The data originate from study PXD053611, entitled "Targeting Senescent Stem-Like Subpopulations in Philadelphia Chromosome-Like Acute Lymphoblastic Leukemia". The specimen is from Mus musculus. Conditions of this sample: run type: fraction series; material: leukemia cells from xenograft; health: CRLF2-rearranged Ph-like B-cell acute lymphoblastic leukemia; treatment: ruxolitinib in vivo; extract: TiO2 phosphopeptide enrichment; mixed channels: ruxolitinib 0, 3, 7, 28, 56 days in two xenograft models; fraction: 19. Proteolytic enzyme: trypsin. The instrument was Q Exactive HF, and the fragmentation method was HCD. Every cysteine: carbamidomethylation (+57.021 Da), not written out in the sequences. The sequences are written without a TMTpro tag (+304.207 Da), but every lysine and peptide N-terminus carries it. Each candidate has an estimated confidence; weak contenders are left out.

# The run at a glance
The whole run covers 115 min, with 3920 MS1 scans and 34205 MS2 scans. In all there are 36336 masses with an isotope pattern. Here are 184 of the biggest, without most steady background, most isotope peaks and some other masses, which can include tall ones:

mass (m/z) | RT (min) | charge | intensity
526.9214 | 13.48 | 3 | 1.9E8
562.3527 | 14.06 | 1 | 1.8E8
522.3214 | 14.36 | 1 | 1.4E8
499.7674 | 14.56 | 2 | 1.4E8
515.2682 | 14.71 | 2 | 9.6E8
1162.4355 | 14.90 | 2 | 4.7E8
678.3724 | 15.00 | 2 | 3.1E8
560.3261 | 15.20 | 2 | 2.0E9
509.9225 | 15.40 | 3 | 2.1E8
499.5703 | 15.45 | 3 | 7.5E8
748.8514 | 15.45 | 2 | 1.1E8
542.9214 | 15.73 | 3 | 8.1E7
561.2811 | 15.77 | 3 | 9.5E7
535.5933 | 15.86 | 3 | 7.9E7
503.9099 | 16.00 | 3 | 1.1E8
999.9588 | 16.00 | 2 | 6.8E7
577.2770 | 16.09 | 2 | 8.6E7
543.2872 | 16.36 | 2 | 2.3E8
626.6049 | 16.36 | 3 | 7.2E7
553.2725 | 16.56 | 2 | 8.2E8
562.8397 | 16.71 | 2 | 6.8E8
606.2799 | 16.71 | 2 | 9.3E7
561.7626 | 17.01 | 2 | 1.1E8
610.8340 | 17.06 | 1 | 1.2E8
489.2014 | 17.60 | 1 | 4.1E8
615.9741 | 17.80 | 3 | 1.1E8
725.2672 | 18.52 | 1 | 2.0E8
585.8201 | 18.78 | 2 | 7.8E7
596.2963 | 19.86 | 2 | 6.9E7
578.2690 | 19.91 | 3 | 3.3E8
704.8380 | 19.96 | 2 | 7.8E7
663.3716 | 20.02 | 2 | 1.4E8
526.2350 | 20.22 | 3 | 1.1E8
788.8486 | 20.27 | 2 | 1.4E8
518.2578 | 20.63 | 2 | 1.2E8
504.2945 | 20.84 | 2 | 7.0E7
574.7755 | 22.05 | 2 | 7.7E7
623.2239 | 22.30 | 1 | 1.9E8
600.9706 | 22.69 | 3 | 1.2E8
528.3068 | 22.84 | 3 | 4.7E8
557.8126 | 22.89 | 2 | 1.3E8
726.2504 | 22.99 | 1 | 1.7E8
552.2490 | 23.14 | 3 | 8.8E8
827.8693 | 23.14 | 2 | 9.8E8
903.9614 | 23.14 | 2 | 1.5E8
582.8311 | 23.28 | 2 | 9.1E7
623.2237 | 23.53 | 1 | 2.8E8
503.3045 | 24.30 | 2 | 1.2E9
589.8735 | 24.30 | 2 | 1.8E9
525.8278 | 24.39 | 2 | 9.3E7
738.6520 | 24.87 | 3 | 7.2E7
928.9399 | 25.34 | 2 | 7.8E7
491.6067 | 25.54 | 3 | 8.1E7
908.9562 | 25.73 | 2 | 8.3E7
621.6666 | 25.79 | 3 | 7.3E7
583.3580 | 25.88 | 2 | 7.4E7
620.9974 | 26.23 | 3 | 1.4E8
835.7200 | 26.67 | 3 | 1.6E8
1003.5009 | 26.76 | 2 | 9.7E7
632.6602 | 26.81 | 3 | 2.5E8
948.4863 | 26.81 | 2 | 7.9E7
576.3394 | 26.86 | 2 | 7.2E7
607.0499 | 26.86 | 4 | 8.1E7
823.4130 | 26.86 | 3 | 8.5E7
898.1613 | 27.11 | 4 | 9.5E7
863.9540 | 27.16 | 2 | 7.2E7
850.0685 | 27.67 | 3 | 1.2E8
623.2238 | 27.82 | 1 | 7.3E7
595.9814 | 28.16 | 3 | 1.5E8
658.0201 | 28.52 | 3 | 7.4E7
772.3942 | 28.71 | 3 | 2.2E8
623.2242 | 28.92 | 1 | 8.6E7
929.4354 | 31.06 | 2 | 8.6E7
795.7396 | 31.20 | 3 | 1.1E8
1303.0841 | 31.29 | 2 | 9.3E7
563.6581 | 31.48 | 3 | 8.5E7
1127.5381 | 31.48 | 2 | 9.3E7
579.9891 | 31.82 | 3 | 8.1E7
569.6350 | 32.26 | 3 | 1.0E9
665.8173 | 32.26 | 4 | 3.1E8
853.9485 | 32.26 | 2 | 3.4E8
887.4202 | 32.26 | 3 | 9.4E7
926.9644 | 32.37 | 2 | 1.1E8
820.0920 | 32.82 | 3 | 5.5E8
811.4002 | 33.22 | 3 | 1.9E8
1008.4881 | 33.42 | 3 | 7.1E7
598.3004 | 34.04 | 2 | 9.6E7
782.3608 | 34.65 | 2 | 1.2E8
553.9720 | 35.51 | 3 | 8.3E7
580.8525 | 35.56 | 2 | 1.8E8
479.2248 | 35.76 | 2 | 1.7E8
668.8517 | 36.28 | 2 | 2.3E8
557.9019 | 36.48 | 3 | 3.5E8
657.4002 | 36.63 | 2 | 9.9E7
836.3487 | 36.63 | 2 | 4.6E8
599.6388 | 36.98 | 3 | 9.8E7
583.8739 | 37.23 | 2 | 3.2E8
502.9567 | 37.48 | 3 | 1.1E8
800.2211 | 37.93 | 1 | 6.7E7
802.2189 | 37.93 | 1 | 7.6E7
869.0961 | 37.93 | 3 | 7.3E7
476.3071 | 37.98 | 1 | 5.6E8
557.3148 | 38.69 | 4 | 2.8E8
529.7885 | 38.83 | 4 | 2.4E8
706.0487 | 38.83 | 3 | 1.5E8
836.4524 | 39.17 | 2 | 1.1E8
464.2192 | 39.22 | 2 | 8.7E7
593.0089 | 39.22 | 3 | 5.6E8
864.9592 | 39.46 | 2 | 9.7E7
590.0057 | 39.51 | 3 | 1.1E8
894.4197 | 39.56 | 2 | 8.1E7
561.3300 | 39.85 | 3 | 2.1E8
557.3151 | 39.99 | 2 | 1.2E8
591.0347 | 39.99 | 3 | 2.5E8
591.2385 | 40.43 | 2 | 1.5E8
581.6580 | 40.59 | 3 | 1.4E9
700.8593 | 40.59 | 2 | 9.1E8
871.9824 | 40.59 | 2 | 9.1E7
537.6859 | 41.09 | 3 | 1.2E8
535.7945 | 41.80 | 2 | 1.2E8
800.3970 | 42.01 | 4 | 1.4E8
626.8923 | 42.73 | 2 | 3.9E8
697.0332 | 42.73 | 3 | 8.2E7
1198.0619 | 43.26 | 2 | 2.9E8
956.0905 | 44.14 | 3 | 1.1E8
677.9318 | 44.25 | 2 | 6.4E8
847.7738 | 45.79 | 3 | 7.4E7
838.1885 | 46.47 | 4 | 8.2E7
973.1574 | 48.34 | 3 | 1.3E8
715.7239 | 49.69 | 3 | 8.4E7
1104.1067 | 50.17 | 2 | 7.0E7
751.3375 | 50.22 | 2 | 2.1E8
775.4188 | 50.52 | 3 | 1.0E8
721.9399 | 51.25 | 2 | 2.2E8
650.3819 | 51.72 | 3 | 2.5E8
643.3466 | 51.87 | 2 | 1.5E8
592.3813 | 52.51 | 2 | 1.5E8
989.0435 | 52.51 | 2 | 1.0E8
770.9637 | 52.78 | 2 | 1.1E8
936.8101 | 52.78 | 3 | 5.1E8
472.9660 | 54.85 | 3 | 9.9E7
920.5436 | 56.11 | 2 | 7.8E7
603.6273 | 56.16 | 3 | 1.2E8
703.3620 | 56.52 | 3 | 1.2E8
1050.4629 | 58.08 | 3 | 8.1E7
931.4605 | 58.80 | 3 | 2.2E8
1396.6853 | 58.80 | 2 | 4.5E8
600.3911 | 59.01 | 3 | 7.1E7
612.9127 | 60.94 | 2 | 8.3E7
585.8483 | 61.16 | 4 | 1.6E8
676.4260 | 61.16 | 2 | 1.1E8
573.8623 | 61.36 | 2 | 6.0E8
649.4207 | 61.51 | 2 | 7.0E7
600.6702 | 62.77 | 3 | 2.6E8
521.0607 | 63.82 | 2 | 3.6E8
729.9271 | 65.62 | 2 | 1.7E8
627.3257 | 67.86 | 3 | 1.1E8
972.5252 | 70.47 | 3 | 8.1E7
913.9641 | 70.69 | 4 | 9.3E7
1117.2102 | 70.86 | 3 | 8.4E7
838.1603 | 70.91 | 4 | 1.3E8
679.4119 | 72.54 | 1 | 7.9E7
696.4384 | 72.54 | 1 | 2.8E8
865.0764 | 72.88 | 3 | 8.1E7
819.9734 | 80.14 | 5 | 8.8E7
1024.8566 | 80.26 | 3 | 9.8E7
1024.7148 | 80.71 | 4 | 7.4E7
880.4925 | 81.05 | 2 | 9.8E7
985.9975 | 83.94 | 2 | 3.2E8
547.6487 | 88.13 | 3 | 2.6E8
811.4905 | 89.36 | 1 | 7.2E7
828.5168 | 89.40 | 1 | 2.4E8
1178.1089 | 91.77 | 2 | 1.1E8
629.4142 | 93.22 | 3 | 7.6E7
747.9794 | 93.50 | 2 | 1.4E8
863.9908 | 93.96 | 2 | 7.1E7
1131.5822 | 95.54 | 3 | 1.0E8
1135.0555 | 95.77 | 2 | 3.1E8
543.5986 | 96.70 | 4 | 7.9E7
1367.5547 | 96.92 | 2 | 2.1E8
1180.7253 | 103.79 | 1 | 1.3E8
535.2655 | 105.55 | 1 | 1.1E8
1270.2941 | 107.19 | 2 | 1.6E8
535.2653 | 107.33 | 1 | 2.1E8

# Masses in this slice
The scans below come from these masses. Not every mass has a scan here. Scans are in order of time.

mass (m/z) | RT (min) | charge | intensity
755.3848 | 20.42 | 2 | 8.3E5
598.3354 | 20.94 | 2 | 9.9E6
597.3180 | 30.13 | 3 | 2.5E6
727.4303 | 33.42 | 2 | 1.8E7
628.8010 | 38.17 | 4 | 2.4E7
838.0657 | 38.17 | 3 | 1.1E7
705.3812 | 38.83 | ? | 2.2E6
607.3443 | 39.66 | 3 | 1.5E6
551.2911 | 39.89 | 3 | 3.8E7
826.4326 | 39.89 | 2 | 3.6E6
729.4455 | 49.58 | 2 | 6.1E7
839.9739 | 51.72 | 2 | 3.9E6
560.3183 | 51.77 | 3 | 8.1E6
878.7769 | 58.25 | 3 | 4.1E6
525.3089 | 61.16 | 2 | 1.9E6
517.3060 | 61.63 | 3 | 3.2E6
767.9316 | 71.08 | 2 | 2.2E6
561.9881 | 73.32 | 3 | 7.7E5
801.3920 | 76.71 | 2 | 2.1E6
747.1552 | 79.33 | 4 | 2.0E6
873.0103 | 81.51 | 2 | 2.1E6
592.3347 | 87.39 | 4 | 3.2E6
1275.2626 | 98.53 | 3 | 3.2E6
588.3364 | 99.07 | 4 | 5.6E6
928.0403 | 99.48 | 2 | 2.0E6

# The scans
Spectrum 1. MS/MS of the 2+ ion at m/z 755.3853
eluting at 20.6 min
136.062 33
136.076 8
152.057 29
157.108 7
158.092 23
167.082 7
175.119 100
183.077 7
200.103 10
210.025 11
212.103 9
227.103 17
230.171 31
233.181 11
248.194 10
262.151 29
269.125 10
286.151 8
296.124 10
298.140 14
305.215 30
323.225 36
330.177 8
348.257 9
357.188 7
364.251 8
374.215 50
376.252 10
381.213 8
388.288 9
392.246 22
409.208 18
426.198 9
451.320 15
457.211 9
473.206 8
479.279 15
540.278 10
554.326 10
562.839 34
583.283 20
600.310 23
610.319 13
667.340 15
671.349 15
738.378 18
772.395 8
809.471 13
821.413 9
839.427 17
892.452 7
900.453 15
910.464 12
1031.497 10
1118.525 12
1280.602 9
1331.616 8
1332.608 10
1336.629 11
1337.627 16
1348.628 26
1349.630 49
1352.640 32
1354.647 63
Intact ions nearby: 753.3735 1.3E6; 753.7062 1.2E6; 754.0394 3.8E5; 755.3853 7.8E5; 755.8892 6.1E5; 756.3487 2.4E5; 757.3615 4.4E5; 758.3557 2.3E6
Peaks accounted for: y1 +R = 175.119, y3 +AQ = 374.215, y5 +PE = 600.310, y6 +A = 671.349, y7 +T = 772.395, y9 +GA = 900.453, y10 +M = 1031.497, y11 +S = 1118.525, b1 +S = 392.246, b2 +S = 479.279, b3 +M = 610.319, b4 +G = 667.340, b5 +A = 738.378, b6 +T = 839.427, b7 +A = 910.464, y1-H2O = 157.108, y1-NH3 = 158.092, y2-NH3 = 286.151, y3-NH3 = 357.188, y5-NH3 = 583.283, b6-H2O = 821.413, b7-H2O = 892.452, a1 = 364.251, internal APE = 298.140, internal PEAQ = 426.198, cleaved tag = 305.215
Candidate peptides:
* SSMGATAPEAQR [0.99]

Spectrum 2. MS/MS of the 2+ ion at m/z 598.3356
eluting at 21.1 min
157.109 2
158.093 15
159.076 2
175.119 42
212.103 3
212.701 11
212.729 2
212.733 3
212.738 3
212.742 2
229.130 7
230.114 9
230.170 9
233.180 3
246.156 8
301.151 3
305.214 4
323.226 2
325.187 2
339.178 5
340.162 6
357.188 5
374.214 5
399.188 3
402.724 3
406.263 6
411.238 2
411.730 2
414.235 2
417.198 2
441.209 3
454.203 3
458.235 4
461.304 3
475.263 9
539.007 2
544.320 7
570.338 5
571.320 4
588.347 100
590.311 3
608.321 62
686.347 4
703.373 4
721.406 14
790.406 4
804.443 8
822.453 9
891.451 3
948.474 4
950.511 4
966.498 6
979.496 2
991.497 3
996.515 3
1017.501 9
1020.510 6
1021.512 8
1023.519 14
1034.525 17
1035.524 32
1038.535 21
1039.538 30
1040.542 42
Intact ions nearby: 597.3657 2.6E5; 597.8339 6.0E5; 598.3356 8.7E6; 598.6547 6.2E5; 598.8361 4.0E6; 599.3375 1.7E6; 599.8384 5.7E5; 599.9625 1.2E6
Peaks accounted for: y1 +R = 175.119, y2 +A = 246.156, y3 +Q = 374.214, y4 +T = 475.263, y5 +I = 588.347, y6 +D = 703.373, y7 +S = 790.406, b1 +T = 406.263, b3 +SD = 608.321, b4 +I = 721.406, b5 +T = 822.453, b6 +Q = 950.511, y1-H2O = 157.109, y1-NH3 = 158.093, y2-NH3 = 229.130, y3-NH3 = 357.188, y4-NH3 = 458.235, y5-H2O = 570.338, y5-NH3 = 571.320, y6-NH3 = 686.347, b3-H2O = 590.311, b5-H2O = 804.443, internal TQ-H2O = 212.103, internal TQ = 230.114, internal TQA = 301.151, internal ITQA = 414.235, internal SDIT = 417.198, cleaved tag = 305.214
Candidate peptides:
* TSDITQAR [0.99]

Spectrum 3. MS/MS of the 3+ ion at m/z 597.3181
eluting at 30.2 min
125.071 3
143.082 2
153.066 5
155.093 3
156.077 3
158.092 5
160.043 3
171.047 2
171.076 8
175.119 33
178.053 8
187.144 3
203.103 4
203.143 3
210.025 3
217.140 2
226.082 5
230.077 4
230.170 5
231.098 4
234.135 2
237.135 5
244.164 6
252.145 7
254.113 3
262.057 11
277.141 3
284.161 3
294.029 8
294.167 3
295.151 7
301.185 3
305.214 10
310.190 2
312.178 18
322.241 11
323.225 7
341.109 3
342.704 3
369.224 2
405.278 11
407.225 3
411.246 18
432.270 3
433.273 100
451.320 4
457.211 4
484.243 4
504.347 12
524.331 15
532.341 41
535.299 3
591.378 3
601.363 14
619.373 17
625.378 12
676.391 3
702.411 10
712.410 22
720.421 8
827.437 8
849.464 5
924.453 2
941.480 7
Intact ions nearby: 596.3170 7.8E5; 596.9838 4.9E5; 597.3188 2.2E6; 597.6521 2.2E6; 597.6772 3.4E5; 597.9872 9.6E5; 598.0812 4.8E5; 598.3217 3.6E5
Peaks accounted for: y1 +R = 175.119, y2 +H = 312.178, y3 +V = 411.246, y4 +L = 524.331, y5 +T = 625.378, y6 +S = 712.410, y7 +D = 827.437, y8 +N = 941.480, b1 +Q = 433.273, b2 +V = 532.341, b3 +S = 619.373, b4 +T = 720.421, b5 +E = 849.464, y1-NH3 = 158.092, y2-H2O = 294.167, y2-NH3 = 295.151, y8-NH3 = 924.453, b3-H2O = 601.363, b4-H2O = 702.411, a1 = 405.278, a2 = 504.347, a3 = 591.378, internal TE-CO = 203.103, internal ND = 230.077, internal TE = 231.098, internal VH = 237.135, cleaved tag = 305.214
Candidate peptides:
* QVSTENDSTLVHR [0.99]

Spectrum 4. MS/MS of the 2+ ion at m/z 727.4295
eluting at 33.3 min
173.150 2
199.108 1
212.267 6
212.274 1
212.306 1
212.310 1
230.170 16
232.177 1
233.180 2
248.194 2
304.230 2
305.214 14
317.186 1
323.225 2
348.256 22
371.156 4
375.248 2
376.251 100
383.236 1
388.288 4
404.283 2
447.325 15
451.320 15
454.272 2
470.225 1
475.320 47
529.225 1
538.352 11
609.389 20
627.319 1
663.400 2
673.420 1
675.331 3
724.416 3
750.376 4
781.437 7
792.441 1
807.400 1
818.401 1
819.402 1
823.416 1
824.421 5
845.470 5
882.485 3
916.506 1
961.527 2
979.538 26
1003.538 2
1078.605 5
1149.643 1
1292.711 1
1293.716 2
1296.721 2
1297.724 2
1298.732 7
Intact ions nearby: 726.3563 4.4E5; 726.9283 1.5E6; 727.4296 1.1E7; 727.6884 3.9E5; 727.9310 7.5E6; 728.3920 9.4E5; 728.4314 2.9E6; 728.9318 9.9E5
Peaks accounted for: y1 +K = 451.320, y2 +S = 538.352, y3 +A = 609.389, y4 +D = 724.416, y5 +G = 781.437, y6 +T = 882.485, y7 +P = 979.538, y8 +V = 1078.605, b1 +A = 376.251, b2 +V = 475.320, b4 +PT = 673.420, b6 +GD = 845.470, b7 +A = 916.506, b8 +S = 1003.538, y7-H2O = 961.527, a1 = 348.256, a2 = 447.325, internal PT = 199.108, internal PTGD = 371.156, internal PTGDAS = 529.225, cleaved tag = 305.214
Candidate peptides:
* AVPTGDASK [0.99]

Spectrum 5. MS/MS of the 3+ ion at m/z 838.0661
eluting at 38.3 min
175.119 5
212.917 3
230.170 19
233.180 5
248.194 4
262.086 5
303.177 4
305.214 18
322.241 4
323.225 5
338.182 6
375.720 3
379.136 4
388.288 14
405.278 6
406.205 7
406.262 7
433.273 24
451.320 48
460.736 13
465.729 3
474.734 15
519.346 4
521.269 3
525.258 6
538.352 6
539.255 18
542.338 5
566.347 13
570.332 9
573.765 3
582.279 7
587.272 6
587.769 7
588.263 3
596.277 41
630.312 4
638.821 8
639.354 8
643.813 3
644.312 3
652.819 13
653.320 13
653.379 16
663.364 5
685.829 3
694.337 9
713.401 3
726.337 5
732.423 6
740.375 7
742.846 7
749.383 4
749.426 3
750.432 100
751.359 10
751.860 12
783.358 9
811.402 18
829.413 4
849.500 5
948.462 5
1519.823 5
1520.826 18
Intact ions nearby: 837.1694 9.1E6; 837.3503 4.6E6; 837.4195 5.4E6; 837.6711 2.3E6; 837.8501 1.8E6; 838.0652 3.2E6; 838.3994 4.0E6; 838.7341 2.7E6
Peaks accounted for: y1 +K = 451.320, y2 +D = 566.347, y3 +S = 653.379, y4 +P = 750.432, y4++ = 375.720, y5 +V = 849.500, b1 +Q = 433.273, b2 +H = 570.332, y4-H2O = 732.423, b3-H3PO4 = 639.354, b5-H3PO4 = 811.402, b5-H3PO4++ = 406.205, b6-H3PO4 = 948.462, b6-H3PO4++ = 474.734, b7-H3PO4++ = 539.255, b8-H3PO4++ = 596.277, b9-H3PO4++ = 652.819, b10-H3PO4++ = 726.337, b11-H3PO4++ = 783.358, a1 = 405.278, a2 = 542.338, internal M[Oxidation]N = 262.086, cleaved tag = 305.214, b9-H3PO4++ iso1 = 653.320
Candidate peptides:
* QHS[Phospho]GDHENLM[Oxidation]NVPSDK [0.99]

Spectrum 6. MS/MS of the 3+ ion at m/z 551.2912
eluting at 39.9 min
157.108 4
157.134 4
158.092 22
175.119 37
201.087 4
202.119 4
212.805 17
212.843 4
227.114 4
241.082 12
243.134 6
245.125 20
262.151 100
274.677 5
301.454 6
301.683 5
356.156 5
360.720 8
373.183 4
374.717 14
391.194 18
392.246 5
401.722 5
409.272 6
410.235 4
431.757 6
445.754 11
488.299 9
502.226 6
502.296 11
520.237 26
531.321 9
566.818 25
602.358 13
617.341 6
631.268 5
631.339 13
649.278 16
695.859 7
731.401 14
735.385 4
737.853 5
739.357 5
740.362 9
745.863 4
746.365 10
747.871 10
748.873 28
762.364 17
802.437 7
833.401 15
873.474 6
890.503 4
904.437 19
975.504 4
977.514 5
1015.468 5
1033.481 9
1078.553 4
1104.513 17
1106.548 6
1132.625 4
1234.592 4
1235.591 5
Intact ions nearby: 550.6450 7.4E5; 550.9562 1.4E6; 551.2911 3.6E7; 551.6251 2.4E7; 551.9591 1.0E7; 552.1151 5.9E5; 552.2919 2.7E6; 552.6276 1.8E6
Peaks accounted for: y1 +R = 175.119, y2 +S = 262.151, y3 +E = 391.194, y4 +E = 520.237, y5 +E = 649.278, y6 +L = 762.364, y7 +A = 833.401, y8 +A = 904.437, y9 +E = 1033.481, y10 +A = 1104.513, b1 +S = 392.246, b2++ +R = 274.677, b4++ +AE = 374.717, b5++ +A = 410.235, b6 +A = 890.503, b6++ = 445.754, b7++ +L = 502.296, b8 +E = 1132.625, b8++ = 566.818, b9++ +E = 631.339, b10++ +E = 695.859, y1-H2O = 157.108, y1-NH3 = 158.092, y2-NH3 = 245.125, y3-H2O = 373.183, y4-H2O = 502.226, y5-H2O = 631.268, y9-H2O = 1015.468, b2-NH3 = 531.321, b3-NH3 = 602.358, b3-NH3++ = 301.683, b4-NH3 = 731.401, b5-NH3 = 802.437, b5-NH3++ = 401.722, b6-NH3 = 873.474, internal AE = 201.087, internal LE = 243.134
Candidate peptides:
* SRAEAALEEESR [0.99]

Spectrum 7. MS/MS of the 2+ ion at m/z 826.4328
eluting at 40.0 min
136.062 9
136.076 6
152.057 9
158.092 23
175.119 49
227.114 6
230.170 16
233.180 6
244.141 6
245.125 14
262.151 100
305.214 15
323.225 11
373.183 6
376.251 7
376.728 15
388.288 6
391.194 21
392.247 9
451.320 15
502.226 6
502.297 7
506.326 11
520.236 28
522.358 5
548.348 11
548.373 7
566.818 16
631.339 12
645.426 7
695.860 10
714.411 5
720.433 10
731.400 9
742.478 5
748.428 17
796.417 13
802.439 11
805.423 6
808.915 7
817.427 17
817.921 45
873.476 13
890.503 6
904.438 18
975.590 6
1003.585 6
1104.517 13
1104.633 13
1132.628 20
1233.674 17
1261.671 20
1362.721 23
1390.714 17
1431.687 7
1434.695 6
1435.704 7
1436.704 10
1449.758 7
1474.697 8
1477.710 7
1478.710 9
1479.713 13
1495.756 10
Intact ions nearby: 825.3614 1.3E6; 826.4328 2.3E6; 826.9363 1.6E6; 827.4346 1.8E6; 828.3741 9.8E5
Same neutral mass as scan 6, in a different charge state and at about the same time. Recurring here: scan 6's b9++, b10++, y1, y2, y3, y4, y8 and y10.
Peaks accounted for: y1 +R = 175.119, y2 +S = 262.151, y3 +E = 391.194, y4 +E = 520.236, y8 = 904.438, y10 +AE = 1104.517, b1 +S = 392.247, b2 +R = 548.348, b4 +AE = 748.428, b6 +AA = 890.503, b7 +L = 1003.585, b7++ = 502.297, b8 +E = 1132.628, b8++ = 566.818, b9 +E = 1261.671, b9++ = 631.339, b10 +E = 1390.714, b10++ = 695.860, y1-NH3 = 158.092, y2-H2O = 244.141, y2-NH3 = 245.125, y3-H2O = 373.183, y4-H2O = 502.226, b4-NH3 = 731.400, b5-NH3 = 802.439, b6-NH3 = 873.476, a4 = 720.433, a7 = 975.590, a8 = 1104.633, a9 = 1233.674, a10 = 1362.721, precursor-H2O++ = 817.427, precursor-NH3++ = 817.921, cleaved tag = 305.214
Candidate peptides:
* SRAEAALEEESR [0.99]

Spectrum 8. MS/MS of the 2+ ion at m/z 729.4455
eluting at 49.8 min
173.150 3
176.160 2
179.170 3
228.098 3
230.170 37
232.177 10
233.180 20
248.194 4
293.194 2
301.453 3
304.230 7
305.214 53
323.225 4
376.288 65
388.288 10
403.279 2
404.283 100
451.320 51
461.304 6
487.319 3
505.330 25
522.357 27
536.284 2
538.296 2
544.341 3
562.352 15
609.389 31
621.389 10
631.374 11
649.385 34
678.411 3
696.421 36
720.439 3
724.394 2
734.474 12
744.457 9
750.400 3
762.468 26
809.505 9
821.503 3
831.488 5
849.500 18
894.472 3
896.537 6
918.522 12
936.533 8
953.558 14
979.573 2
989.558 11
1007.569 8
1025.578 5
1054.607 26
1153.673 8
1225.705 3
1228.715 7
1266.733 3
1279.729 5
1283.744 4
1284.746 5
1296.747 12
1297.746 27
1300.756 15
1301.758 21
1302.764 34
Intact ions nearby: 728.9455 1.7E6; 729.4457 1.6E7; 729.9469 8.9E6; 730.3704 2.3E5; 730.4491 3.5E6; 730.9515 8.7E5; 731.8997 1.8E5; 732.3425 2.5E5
Peaks accounted for: y1 +K = 451.320, y2 +A = 522.357, y3 +S = 609.389, y4 +S = 696.421, y5 +L = 809.505, y6 +S = 896.537, y7 +G = 953.558, y8 +T = 1054.607, b1 +V = 404.283, b2 +T = 505.330, b3 +G = 562.352, b4 +S = 649.385, b5 +L = 762.468, b6 +S = 849.500, b7 +S = 936.533, b8 +A = 1007.569, y4-H2O = 678.411, b2-H2O = 487.319, b3-H2O = 544.341, b4-H2O = 631.374, b5-H2O = 744.457, b6-H2O = 831.488, b7-H2O = 918.522, b8-H2O = 989.558, a1 = 376.288, a4 = 621.389, a5 = 734.474, a6 = 821.503, a8 = 979.573, precursor-H2O++ = 720.439, cleaved tag = 305.214
Candidate peptides:
* VTGSLSSAK [0.99]

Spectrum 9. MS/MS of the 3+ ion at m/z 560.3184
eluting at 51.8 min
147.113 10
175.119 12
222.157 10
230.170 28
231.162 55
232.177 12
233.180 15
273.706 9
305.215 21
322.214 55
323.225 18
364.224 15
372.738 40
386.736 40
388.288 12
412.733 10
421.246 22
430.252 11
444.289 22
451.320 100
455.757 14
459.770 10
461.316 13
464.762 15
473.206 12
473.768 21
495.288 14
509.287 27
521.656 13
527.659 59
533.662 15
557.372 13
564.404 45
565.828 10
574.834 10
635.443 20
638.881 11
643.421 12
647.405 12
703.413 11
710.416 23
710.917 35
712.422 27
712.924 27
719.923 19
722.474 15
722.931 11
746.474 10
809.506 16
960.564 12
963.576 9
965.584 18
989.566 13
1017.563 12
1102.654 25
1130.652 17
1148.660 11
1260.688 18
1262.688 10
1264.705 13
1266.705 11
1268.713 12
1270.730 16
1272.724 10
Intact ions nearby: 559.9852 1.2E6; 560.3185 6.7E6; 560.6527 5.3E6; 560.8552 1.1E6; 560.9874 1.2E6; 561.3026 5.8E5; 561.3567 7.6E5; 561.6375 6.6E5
Peaks accounted for: y1 +K = 451.320, y2 +L = 564.404, y3 +A = 635.443, y4 +S = 722.474, y5 +S = 809.506, b1 +R = 461.316, b1++ = 231.162, b2-NH3 = 557.372, b3-H3PO4 = 643.421, b3-H3PO4++ = 322.214, b4-H3PO4++ = 386.736, b5-H3PO4++ = 430.252, b6-H3PO4++ = 473.768, b7-H3PO4 = 1017.563, b7-H3PO4++ = 509.287, b8-H3PO4 = 1130.652, b8-H3PO4++ = 565.828, precursor-H3PO4+++ = 527.659, cleaved tag = 305.215
Candidate peptides:
* RLS[Phospho]ESSALK [0.98]

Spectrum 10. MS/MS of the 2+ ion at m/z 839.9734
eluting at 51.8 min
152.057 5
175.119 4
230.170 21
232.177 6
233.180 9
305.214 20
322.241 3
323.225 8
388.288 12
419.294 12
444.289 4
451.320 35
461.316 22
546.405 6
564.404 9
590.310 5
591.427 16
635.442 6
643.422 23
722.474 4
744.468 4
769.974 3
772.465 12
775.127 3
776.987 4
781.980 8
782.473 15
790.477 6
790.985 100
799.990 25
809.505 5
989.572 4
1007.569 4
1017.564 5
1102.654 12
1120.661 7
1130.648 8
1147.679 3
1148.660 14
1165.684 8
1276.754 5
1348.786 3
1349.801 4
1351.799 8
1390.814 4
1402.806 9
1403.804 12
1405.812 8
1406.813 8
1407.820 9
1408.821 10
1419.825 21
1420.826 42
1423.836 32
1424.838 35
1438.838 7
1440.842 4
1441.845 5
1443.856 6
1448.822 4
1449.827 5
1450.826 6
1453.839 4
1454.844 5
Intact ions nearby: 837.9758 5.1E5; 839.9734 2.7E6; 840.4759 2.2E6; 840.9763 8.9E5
The same neutral mass as scan 9, at another charge and at about the same time. The peaks in common include that scan's b1, y1, y2, y3, y4 and y5.
Peaks accounted for: y1 +K = 451.320, y2 +L = 564.404, y3 +A = 635.442, y4 +S = 722.474, y5 +S = 809.505, b1 +R = 461.316, y7-H3PO4 = 1007.569, y8-H3PO4 = 1120.661, b3-H3PO4 = 643.422, b4-H3PO4 = 772.465, b7-H3PO4 = 1017.564, b8-H3PO4 = 1130.648, a2 = 546.405, precursor-H3PO4++ = 790.985, cleaved tag = 305.214
Candidate peptides:
* RLS[Phospho]ESSALK [0.85]
* RLSES[Phospho]SALK [0.15]

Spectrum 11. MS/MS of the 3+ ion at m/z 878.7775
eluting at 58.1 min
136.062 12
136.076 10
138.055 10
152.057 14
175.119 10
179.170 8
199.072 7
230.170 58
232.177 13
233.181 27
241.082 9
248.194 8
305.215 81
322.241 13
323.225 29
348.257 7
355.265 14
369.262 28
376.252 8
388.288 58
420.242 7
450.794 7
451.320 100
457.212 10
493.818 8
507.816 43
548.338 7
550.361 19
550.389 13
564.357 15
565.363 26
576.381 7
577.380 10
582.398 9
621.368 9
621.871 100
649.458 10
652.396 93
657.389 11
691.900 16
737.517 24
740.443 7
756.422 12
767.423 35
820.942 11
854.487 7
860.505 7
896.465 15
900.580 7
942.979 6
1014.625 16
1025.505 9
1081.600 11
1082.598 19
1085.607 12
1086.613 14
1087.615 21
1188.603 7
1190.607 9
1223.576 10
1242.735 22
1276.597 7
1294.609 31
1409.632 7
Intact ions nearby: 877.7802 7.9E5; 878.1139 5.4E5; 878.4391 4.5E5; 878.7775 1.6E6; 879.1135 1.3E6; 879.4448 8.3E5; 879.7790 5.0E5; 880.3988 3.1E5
Peaks accounted for: y1 +K = 451.320, y2 +N = 565.363, y3 +S = 652.396, y4 +D = 767.423, y5 +E = 896.465, y6 +E = 1025.505, b1 +K = 737.517, b1++ = 369.262, b2 +Y = 900.580, b2++ = 450.794, b3 +N = 1014.625, b3++ = 507.816, b4++ +L = 564.357, b5 +D = 1242.735, b5++ = 621.871, b6++ +A = 657.389, y2-NH3 = 548.338, y8-H3PO4 = 1223.576, y9-H3PO4 = 1294.609, y10-H3PO4 = 1409.632, b7-H3PO4++ = 691.900, b8-H3PO4++ = 756.422, b9-H3PO4++ = 820.942, b11-H3PO4++ = 942.979, immonium Y = 136.076, cleaved tag = 305.215
Candidate peptides:
* KYNLDAS[Phospho]EEEDSNK [0.99]

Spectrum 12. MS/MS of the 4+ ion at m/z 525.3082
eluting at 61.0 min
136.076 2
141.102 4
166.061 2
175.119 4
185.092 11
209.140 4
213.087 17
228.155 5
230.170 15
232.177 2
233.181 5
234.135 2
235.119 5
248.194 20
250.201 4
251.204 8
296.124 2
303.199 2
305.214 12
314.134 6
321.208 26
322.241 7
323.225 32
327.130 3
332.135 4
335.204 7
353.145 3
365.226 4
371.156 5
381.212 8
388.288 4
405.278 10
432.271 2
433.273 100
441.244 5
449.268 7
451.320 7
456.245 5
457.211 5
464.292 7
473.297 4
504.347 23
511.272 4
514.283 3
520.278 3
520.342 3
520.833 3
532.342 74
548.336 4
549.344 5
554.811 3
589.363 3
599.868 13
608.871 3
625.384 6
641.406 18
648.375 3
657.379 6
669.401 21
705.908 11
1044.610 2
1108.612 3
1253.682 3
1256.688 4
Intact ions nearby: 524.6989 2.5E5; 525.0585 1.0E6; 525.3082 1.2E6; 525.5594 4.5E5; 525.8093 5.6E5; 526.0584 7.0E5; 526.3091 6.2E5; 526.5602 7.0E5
Peaks accounted for: none made
Candidate peptides: no confident match

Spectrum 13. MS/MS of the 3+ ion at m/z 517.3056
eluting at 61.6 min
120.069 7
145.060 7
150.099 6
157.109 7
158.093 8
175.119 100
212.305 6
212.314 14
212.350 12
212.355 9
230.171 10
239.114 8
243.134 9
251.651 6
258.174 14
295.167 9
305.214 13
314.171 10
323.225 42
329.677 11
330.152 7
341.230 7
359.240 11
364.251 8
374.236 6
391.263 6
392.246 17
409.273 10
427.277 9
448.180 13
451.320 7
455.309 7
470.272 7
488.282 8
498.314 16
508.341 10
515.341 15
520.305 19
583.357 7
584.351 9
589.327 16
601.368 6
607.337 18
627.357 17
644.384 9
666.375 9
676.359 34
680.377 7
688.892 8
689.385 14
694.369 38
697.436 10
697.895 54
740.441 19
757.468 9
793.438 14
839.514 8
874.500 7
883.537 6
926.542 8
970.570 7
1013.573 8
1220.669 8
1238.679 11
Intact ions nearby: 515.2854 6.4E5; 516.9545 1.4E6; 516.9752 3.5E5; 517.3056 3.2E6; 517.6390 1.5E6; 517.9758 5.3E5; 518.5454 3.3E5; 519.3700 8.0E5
Peaks accounted for: y1 +R = 175.119, y4 +AIR = 515.341, y4++ = 258.174, y5 +E = 644.384, y6 +L = 757.468, b1 +S = 392.246, b2 +Q = 520.305, b3 +S = 607.337, b4 +S = 694.369, b5 +V = 793.438, y1-H2O = 157.109, y1-NH3 = 158.093, y3-NH3 = 427.277, y4-NH3 = 498.314, y5-NH3 = 627.357, y6-NH3 = 740.441, y7-NH3 = 839.514, y8-NH3 = 926.542, y9-NH3 = 1013.573, b3-H2O = 589.327, b4-H2O = 676.359, a1 = 364.251, a4 = 666.375, internal LE = 243.134, internal LEA = 314.171, internal AIR = 341.230, internal EAIR = 470.272, cleaved tag = 305.214
Candidate peptides:
* SQSSVLEAIRR [0.99]

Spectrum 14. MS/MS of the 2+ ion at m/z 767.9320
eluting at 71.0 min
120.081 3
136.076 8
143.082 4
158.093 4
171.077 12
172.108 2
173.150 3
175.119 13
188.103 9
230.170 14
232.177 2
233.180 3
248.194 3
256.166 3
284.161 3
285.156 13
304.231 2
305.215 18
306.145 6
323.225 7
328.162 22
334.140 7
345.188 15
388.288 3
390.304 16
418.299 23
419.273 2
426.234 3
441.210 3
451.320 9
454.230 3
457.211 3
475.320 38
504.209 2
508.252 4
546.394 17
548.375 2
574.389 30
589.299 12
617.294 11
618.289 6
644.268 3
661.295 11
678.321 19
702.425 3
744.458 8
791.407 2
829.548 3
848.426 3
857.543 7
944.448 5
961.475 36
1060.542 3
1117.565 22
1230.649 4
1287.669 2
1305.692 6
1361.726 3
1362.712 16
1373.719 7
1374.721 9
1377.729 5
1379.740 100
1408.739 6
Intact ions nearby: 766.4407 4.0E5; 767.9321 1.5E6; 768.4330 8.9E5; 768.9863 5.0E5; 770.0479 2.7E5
Peaks accounted for: y1 +R = 175.119, y3 +P[Oxidation]G = 345.188, y4 +Y = 508.252, y6 +P[Oxidation]G = 678.321, y7 +L = 791.407, y8 +G = 848.426, y9 +P[Oxidation] = 961.475, y10 +V = 1060.542, y11 +G = 1117.565, b1 +L = 418.299, b2 +G = 475.320, b3 +V = 574.389, b5 +P[Oxidation]G = 744.458, b6 +L = 857.543, y1-NH3 = 158.093, y3-NH3 = 328.162, y6-NH3 = 661.295, y9-NH3 = 944.448, a1 = 390.304, a3 = 546.394, a6 = 829.548, internal P[Oxidation]G-CO = 143.082, internal P[Oxidation]G = 171.077, internal P[Oxidation]GL = 284.161, internal P[Oxidation]GY = 334.140, internal P[Oxidation]GLP[Oxidation]G = 454.230, internal P[Oxidation]GYP[Oxidation]G = 504.209, internal P[Oxidation]GLP[Oxidation]GY = 617.294, immonium Y = 136.076, cleaved tag = 305.215
Candidate peptides:
* LGVP[Oxidation]GLP[Oxidation]GYP[Oxidation]GR [0.75]

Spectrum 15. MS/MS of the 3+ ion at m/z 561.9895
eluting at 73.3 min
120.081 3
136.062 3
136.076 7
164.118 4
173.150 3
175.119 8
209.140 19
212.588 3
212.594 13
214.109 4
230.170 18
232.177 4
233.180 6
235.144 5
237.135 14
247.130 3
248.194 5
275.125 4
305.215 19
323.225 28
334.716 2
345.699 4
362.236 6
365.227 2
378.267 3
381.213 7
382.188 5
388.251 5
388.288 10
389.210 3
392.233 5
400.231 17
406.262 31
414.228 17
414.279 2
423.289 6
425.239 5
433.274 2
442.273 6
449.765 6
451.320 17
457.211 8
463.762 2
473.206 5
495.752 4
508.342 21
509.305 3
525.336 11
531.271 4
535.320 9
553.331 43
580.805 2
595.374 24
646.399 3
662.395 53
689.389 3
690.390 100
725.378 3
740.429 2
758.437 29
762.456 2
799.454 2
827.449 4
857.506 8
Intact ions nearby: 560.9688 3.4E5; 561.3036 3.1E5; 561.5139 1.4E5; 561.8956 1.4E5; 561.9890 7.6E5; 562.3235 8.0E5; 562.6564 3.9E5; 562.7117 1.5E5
Peaks accounted for: y1 +K = 451.320, y2 +G = 508.342, y3 +S = 595.374, y4 +Y = 758.437, y5 +V = 857.506, b1 +T = 406.262, b2 +F = 553.331, b3 +H = 690.390, b3++ = 345.699, b4 +H = 827.449, b4++ = 414.228, b5++ +V = 463.762, y4-H2O = 740.429, b2-H2O = 535.320, a1 = 378.267, a2 = 525.336, a3 = 662.395, a4 = 799.454, internal HV-CO = 209.140, internal HV = 237.135, internal HH-CO = 247.130, internal HH = 275.125, immonium F = 120.081, immonium Y = 136.076, cleaved tag = 305.215
Candidate peptides:
* TFHHVYSGK [0.99]

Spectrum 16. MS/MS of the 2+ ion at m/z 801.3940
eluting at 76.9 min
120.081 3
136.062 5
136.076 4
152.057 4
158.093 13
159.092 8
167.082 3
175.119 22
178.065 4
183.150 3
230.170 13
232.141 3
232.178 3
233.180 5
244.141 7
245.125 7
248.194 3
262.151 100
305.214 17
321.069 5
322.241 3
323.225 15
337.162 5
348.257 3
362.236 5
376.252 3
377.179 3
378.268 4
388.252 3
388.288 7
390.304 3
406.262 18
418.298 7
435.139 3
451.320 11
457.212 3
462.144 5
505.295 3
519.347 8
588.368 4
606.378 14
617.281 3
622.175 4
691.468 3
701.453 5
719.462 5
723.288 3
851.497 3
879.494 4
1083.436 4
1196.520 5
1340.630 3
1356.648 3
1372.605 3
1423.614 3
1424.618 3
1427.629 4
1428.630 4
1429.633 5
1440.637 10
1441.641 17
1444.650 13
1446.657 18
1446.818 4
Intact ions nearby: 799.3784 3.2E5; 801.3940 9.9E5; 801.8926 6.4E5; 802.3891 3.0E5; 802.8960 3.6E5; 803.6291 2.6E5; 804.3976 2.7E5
Peaks accounted for: y1 +R = 175.119, y2 +S = 262.151, y3 +D = 377.179, y5 +CW = 723.288, y8 +SLC = 1083.436, y9 +I = 1196.520, b1 +T = 406.262, b2 +I = 519.347, b3 +S = 606.378, b4 +L = 719.462, b5 +C = 879.494, b8 +CWD = 1340.630, y1-NH3 = 158.093, y2-H2O = 244.141, y2-NH3 = 245.125, b3-H2O = 588.368, b4-H2O = 701.453, a1 = 378.268, a4 = 691.468, a5 = 851.497, internal CC = 321.069, internal CWD = 462.144, internal CCWD = 622.175, immonium W = 159.092, cleaved tag = 305.214
Candidate peptides:
* TISLCCWDSR [0.99]

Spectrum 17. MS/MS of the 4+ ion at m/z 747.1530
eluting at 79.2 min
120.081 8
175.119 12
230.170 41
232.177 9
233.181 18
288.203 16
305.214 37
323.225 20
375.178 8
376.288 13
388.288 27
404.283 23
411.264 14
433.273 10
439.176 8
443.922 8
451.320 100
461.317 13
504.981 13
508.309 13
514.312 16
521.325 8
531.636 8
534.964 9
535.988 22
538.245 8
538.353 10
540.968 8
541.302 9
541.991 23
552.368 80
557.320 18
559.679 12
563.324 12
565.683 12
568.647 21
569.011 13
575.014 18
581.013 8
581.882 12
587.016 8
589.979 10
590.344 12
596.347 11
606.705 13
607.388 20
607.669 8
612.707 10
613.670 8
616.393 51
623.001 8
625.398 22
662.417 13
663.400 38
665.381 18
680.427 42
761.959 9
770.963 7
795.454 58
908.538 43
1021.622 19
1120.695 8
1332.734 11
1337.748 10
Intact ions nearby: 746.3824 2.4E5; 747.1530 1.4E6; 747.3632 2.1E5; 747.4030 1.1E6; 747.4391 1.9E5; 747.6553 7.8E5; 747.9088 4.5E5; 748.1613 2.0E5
Peaks accounted for: y1 +K = 451.320, y2 +T = 552.368, y3 +Q = 680.427, y4 +N[Deamidated] = 795.454, y5 +L = 908.538, y6 +I = 1021.622, y7 +V = 1120.695, b1 +R = 461.317, y3-H2O = 662.417, y3-NH3 = 663.400, b5-H3PO4++ = 581.882, b6-H3PO4++ = 665.381, internal PGHM[Oxidation] = 439.176, internal PGHM[Oxidation]V = 538.245, cleaved tag = 305.214
Candidate peptides:
* RISS[Phospho]KS[Phospho]PGHM[Oxidation]VILN[Deamidated]QTK [0.80]

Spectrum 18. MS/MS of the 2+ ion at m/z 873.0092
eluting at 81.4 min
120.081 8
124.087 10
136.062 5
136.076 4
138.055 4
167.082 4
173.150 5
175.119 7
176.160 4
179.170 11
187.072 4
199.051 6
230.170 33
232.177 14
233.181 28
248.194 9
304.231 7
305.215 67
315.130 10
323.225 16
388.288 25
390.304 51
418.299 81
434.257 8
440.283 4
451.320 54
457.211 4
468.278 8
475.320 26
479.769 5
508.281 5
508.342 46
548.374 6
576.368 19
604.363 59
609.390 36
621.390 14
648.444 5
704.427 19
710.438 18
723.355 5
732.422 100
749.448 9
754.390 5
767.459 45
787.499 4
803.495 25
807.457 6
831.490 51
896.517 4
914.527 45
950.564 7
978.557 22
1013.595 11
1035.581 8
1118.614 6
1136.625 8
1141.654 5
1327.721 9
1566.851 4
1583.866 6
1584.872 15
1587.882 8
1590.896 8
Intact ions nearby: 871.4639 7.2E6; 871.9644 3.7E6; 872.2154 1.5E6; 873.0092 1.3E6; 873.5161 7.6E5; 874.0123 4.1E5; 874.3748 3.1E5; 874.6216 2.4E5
Peaks accounted for: y1 +K = 451.320, y2 +G = 508.342, y3 +T = 609.390, y4 +T = 710.438, y5 +G = 767.459, y6 +F = 914.527, y7 +V = 1013.595, y8 +Q = 1141.654, y10 +GE = 1327.721, b1 +L = 418.299, b2 +G = 475.320, b3 +E = 604.363, b4 +Q = 732.422, b5 +V = 831.490, b6 +F = 978.557, b7 +G = 1035.581, b8 +T = 1136.625, y5-H2O = 749.448, y6-H2O = 896.517, b8-H2O = 1118.614, a1 = 390.304, a3 = 576.368, a4 = 704.427, a5 = 803.495, a6 = 950.564, internal GE = 187.072, internal GEQ = 315.130, immonium F = 120.081, cleaved tag = 305.215
Candidate peptides:
* LGEQVFGTTGK [0.99]

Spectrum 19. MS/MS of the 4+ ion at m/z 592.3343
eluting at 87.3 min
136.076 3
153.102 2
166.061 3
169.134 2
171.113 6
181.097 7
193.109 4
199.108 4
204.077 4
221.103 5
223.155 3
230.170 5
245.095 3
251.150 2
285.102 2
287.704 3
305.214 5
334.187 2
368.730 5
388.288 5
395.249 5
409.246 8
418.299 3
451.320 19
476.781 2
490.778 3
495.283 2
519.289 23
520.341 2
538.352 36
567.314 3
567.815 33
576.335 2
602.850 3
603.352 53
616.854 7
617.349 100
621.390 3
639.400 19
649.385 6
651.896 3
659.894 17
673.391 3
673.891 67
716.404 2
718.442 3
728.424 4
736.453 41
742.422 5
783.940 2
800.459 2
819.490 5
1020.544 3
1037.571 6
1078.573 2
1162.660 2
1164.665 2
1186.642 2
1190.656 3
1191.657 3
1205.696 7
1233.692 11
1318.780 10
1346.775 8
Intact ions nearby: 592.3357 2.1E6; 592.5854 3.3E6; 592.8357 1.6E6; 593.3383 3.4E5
Peaks accounted for: y1 +K = 451.320, y2 +S = 538.352, y3 +T = 639.400, y4 +P = 736.453, y4++ = 368.730, y6 +HM[Oxidation] = 1020.544, y7++ +L = 567.314, y8++ +V = 616.854, b1 +L = 418.299, b2++ +R = 287.704, b4++ +NE = 409.246, b5++ +Y = 490.778, b6 +G = 1037.571, b6++ = 519.289, b7++ +P = 567.815, b8 +V = 1233.692, b8++ = 617.349, b9 +L = 1346.775, b9++ = 673.891, b10++ +H = 742.422, b10+++ = 495.283, y2-H2O = 520.341, y3-H2O = 621.390, y4-H2O = 718.442, y5-CH4SO = 819.490, b4-NH3 = 800.459, a8 = 1205.696, a9 = 1318.780, precursor-CH4SO++++ = 576.335, internal PT-CO = 171.113, internal PT-H2O = 181.097, internal PT = 199.108, internal LH-CO = 223.155, internal M[Oxidation]P = 245.095, internal LH = 251.150, internal HM[Oxidation] = 285.102, immonium Y = 136.076, cleaved tag = 305.214
Candidate peptides:
* LRNEYGPVLHM[Oxidation]PTSK [0.99]

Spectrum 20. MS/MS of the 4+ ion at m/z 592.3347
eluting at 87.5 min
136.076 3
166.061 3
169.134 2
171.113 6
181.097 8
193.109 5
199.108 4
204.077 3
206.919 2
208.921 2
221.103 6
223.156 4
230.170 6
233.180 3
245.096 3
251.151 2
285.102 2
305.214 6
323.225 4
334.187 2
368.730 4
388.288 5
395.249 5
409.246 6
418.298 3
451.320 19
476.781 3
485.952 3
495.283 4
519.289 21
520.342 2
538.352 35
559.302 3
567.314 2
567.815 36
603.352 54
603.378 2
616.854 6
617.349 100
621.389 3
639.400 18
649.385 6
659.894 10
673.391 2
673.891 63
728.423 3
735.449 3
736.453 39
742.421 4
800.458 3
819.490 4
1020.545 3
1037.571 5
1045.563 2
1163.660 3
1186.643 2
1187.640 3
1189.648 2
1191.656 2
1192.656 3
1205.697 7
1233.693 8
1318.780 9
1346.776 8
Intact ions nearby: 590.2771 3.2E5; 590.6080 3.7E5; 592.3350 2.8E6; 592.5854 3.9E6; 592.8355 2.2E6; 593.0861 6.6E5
Same precursor as scan 19 and at about the same time. Shared peaks include scan 19's y1, y2, y3, y4, y4++, y6, y7++ and y8++.
Peaks accounted for: y1 +K = 451.320, y2 +S = 538.352, y3 +T = 639.400, y4 +P = 736.453, y4++ = 368.730, y6 +HM[Oxidation] = 1020.545, y7++ +L = 567.314, y8++ +V = 616.854, b1 +L = 418.298, b4++ +RNE = 409.246, b6 +YG = 1037.571, b6++ = 519.289, b7++ +P = 567.815, b8 +V = 1233.693, b8++ = 617.349, b9 +L = 1346.776, b9++ = 673.891, b10++ +H = 742.421, b10+++ = 495.283, y2-H2O = 520.342, y3-H2O = 621.389, y5-CH4SO = 819.490, b4-NH3 = 800.458, b7-NH3++ = 559.302, a8 = 1205.697, a9 = 1318.780, internal PT-CO = 171.113, internal PT-H2O = 181.097, internal PT = 199.108, internal LH-CO = 223.156, internal M[Oxidation]P = 245.096, internal LH = 251.151, internal HM[Oxidation] = 285.102, immonium Y = 136.076, cleaved tag = 305.214
Candidate peptides:
* LRNEYGPVLHM[Oxidation]PTSK [0.99]

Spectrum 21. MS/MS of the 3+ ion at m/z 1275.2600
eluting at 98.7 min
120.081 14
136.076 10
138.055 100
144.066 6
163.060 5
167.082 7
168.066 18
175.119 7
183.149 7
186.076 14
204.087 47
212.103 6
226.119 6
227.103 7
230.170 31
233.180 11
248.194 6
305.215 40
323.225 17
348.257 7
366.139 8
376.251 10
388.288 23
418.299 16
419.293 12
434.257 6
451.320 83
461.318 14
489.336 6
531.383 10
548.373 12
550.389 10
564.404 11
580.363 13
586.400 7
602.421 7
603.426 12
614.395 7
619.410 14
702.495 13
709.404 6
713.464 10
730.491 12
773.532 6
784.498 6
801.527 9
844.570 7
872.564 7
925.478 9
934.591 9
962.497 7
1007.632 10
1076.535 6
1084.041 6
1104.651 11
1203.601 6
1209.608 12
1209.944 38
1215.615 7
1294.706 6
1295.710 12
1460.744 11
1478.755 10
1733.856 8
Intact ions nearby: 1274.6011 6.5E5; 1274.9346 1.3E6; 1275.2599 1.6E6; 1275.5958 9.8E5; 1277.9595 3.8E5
Peaks accounted for: y1 +K = 451.320, y2 +E = 580.363, y3 +E = 709.404, b1 +R = 461.318, b4 +GLV = 730.491, b5 +A = 801.527, b6 +A = 872.564, b10 = 1294.706, b3-NH3 = 614.395, b4-NH3 = 713.464, b5-NH3 = 784.498, b8-H2O = 1104.651, b12-H3PO4 = 1478.755, a3 = 603.426, a4 = 702.495, a5 = 773.532, a6 = 844.570, immonium Y = 136.076, cleaved tag = 305.215, b10 iso1 = 1295.710
Candidate peptides:
* RGLVAAYSGDS[Phospho]DNEEELVERLES[Phospho]EEEK with an M+2 precursor [0.50]
* RGLVAAYS[Phospho]GDS[Phospho]DNEEELVERLESEEEK with an M+2 precursor [0.20]
* RGLVAAYS[Phospho]GDS[Phospho]DN[Deamidated]EEELVERLESEEEK with an M+1 precursor [0.15]

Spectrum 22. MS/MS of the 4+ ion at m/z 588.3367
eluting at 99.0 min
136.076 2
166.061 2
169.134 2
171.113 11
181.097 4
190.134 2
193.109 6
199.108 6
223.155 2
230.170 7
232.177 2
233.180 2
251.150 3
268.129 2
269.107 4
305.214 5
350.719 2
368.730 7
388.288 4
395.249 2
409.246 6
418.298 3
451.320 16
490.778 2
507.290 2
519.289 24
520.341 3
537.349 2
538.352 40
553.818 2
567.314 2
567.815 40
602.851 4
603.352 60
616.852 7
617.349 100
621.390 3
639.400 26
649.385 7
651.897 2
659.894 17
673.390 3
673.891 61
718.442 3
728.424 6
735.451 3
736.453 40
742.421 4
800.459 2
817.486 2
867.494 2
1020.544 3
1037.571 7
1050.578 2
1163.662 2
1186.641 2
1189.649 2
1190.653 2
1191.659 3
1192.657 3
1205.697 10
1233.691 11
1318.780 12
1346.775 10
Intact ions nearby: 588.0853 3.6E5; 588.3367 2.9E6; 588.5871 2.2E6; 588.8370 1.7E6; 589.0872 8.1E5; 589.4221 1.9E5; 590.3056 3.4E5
Relative to scan 19, the neutral mass is about 15.99 Da lighter. The peaks in common include that scan's b9, b9++, b10++, y1, y2, y3, y4 and y4++.
Peaks accounted for: y1 +K = 451.320, y2 +S = 538.352, y3 +T = 639.400, y4 +P = 736.453, y4++ = 368.730, y5 +M = 867.494, b1 +L = 418.298, b4 +RNE = 817.486, b4++ = 409.246, b5++ +Y = 490.778, b6 +G = 1037.571, b6++ = 519.289, b7++ +P = 567.815, b8 +V = 1233.691, b8++ = 617.349, b9 +L = 1346.775, b9++ = 673.891, b10++ +H = 742.421, y2-H2O = 520.341, y3-H2O = 621.390, y4-H2O = 718.442, b4-NH3 = 800.459, b6-NH3 = 1020.544, a8 = 1205.697, a9 = 1318.780, internal PT-CO = 171.113, internal PT-H2O = 181.097, internal PT = 199.108, internal LH-CO = 223.155, internal LH = 251.150, internal HM = 269.107, immonium Y = 136.076, cleaved tag = 305.214
Candidate peptides:
* LRNEYGPVLHMPTSK [0.99]

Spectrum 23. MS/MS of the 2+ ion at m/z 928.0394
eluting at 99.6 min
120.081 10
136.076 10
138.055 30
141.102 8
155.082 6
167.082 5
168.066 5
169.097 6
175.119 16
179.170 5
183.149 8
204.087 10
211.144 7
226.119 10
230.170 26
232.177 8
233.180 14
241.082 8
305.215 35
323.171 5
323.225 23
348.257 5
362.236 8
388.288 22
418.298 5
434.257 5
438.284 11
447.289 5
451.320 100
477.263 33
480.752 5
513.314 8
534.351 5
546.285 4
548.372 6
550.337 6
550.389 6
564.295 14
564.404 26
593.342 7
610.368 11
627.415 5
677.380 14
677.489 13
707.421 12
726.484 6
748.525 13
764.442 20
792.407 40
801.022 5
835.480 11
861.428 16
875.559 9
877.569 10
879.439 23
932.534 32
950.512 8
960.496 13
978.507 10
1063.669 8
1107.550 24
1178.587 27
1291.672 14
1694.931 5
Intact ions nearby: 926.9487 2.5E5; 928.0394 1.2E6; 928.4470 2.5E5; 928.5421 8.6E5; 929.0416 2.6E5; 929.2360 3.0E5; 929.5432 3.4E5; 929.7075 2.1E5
Peaks accounted for: y1 +K = 451.320, y2 +I = 564.404, y3 +L = 677.489, y4 +A = 748.525, y5 +E = 877.569, y7 +SV = 1063.669, b1 +G = 362.236, b2 +D = 477.263, b3 +S = 564.295, b4 +L = 677.380, b5 +D = 792.407, b6 +S = 879.439, b7 +V = 978.507, b8 +E = 1107.550, b9 +A = 1178.587, b10 +L = 1291.672, b3-H2O = 546.285, b6-H2O = 861.428, b7-H2O = 960.496, a7 = 950.512, cleaved tag = 305.215
Candidate peptides:
* GDSLDSVEALIK [0.50]
* GDSLDSVEALLK [0.50]

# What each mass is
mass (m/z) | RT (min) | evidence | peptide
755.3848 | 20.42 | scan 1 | SSMGATAPEAQR
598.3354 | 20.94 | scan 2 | TSDITQAR
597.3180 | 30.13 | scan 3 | QVSTENDSTLVHR
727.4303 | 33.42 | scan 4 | AVPTGDASK
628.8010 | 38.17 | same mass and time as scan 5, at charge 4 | QHS[Phospho]GDHENLM[Oxidation]NVPSDK
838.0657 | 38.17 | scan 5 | QHS[Phospho]GDHENLM[Oxidation]NVPSDK
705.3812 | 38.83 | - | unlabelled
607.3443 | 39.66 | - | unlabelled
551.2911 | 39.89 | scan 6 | SRAEAALEEESR
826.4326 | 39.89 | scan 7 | SRAEAALEEESR
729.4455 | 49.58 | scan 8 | VTGSLSSAK
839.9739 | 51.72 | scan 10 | RLS[Phospho]ESSALK (site uncertain)
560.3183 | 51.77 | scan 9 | RLS[Phospho]ESSALK
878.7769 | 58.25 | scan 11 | KYNLDAS[Phospho]EEEDSNK
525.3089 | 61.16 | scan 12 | unlabelled
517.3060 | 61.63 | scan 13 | SQSSVLEAIRR
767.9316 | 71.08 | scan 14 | LGVP[Oxidation]GLP[Oxidation]GYP[Oxidation]GR (uncertain)
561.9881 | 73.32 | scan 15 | TFHHVYSGK
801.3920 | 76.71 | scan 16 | TISLCCWDSR
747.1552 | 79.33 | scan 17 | RISS[Phospho]KS[Phospho]PGHM[Oxidation]VILN[Deamidated]QTK (uncertain)
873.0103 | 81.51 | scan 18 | LGEQVFGTTGK
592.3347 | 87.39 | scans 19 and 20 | LRNEYGPVLHM[Oxidation]PTSK
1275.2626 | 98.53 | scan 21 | RGLVAAYSGDS[Phospho]DNEEELVERLES[Phospho]EEEK with an M+2 precursor (only a guess)
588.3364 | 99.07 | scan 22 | LRNEYGPVLHMPTSK
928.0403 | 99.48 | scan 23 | GDSLDSVEALIK (I or L uncertain)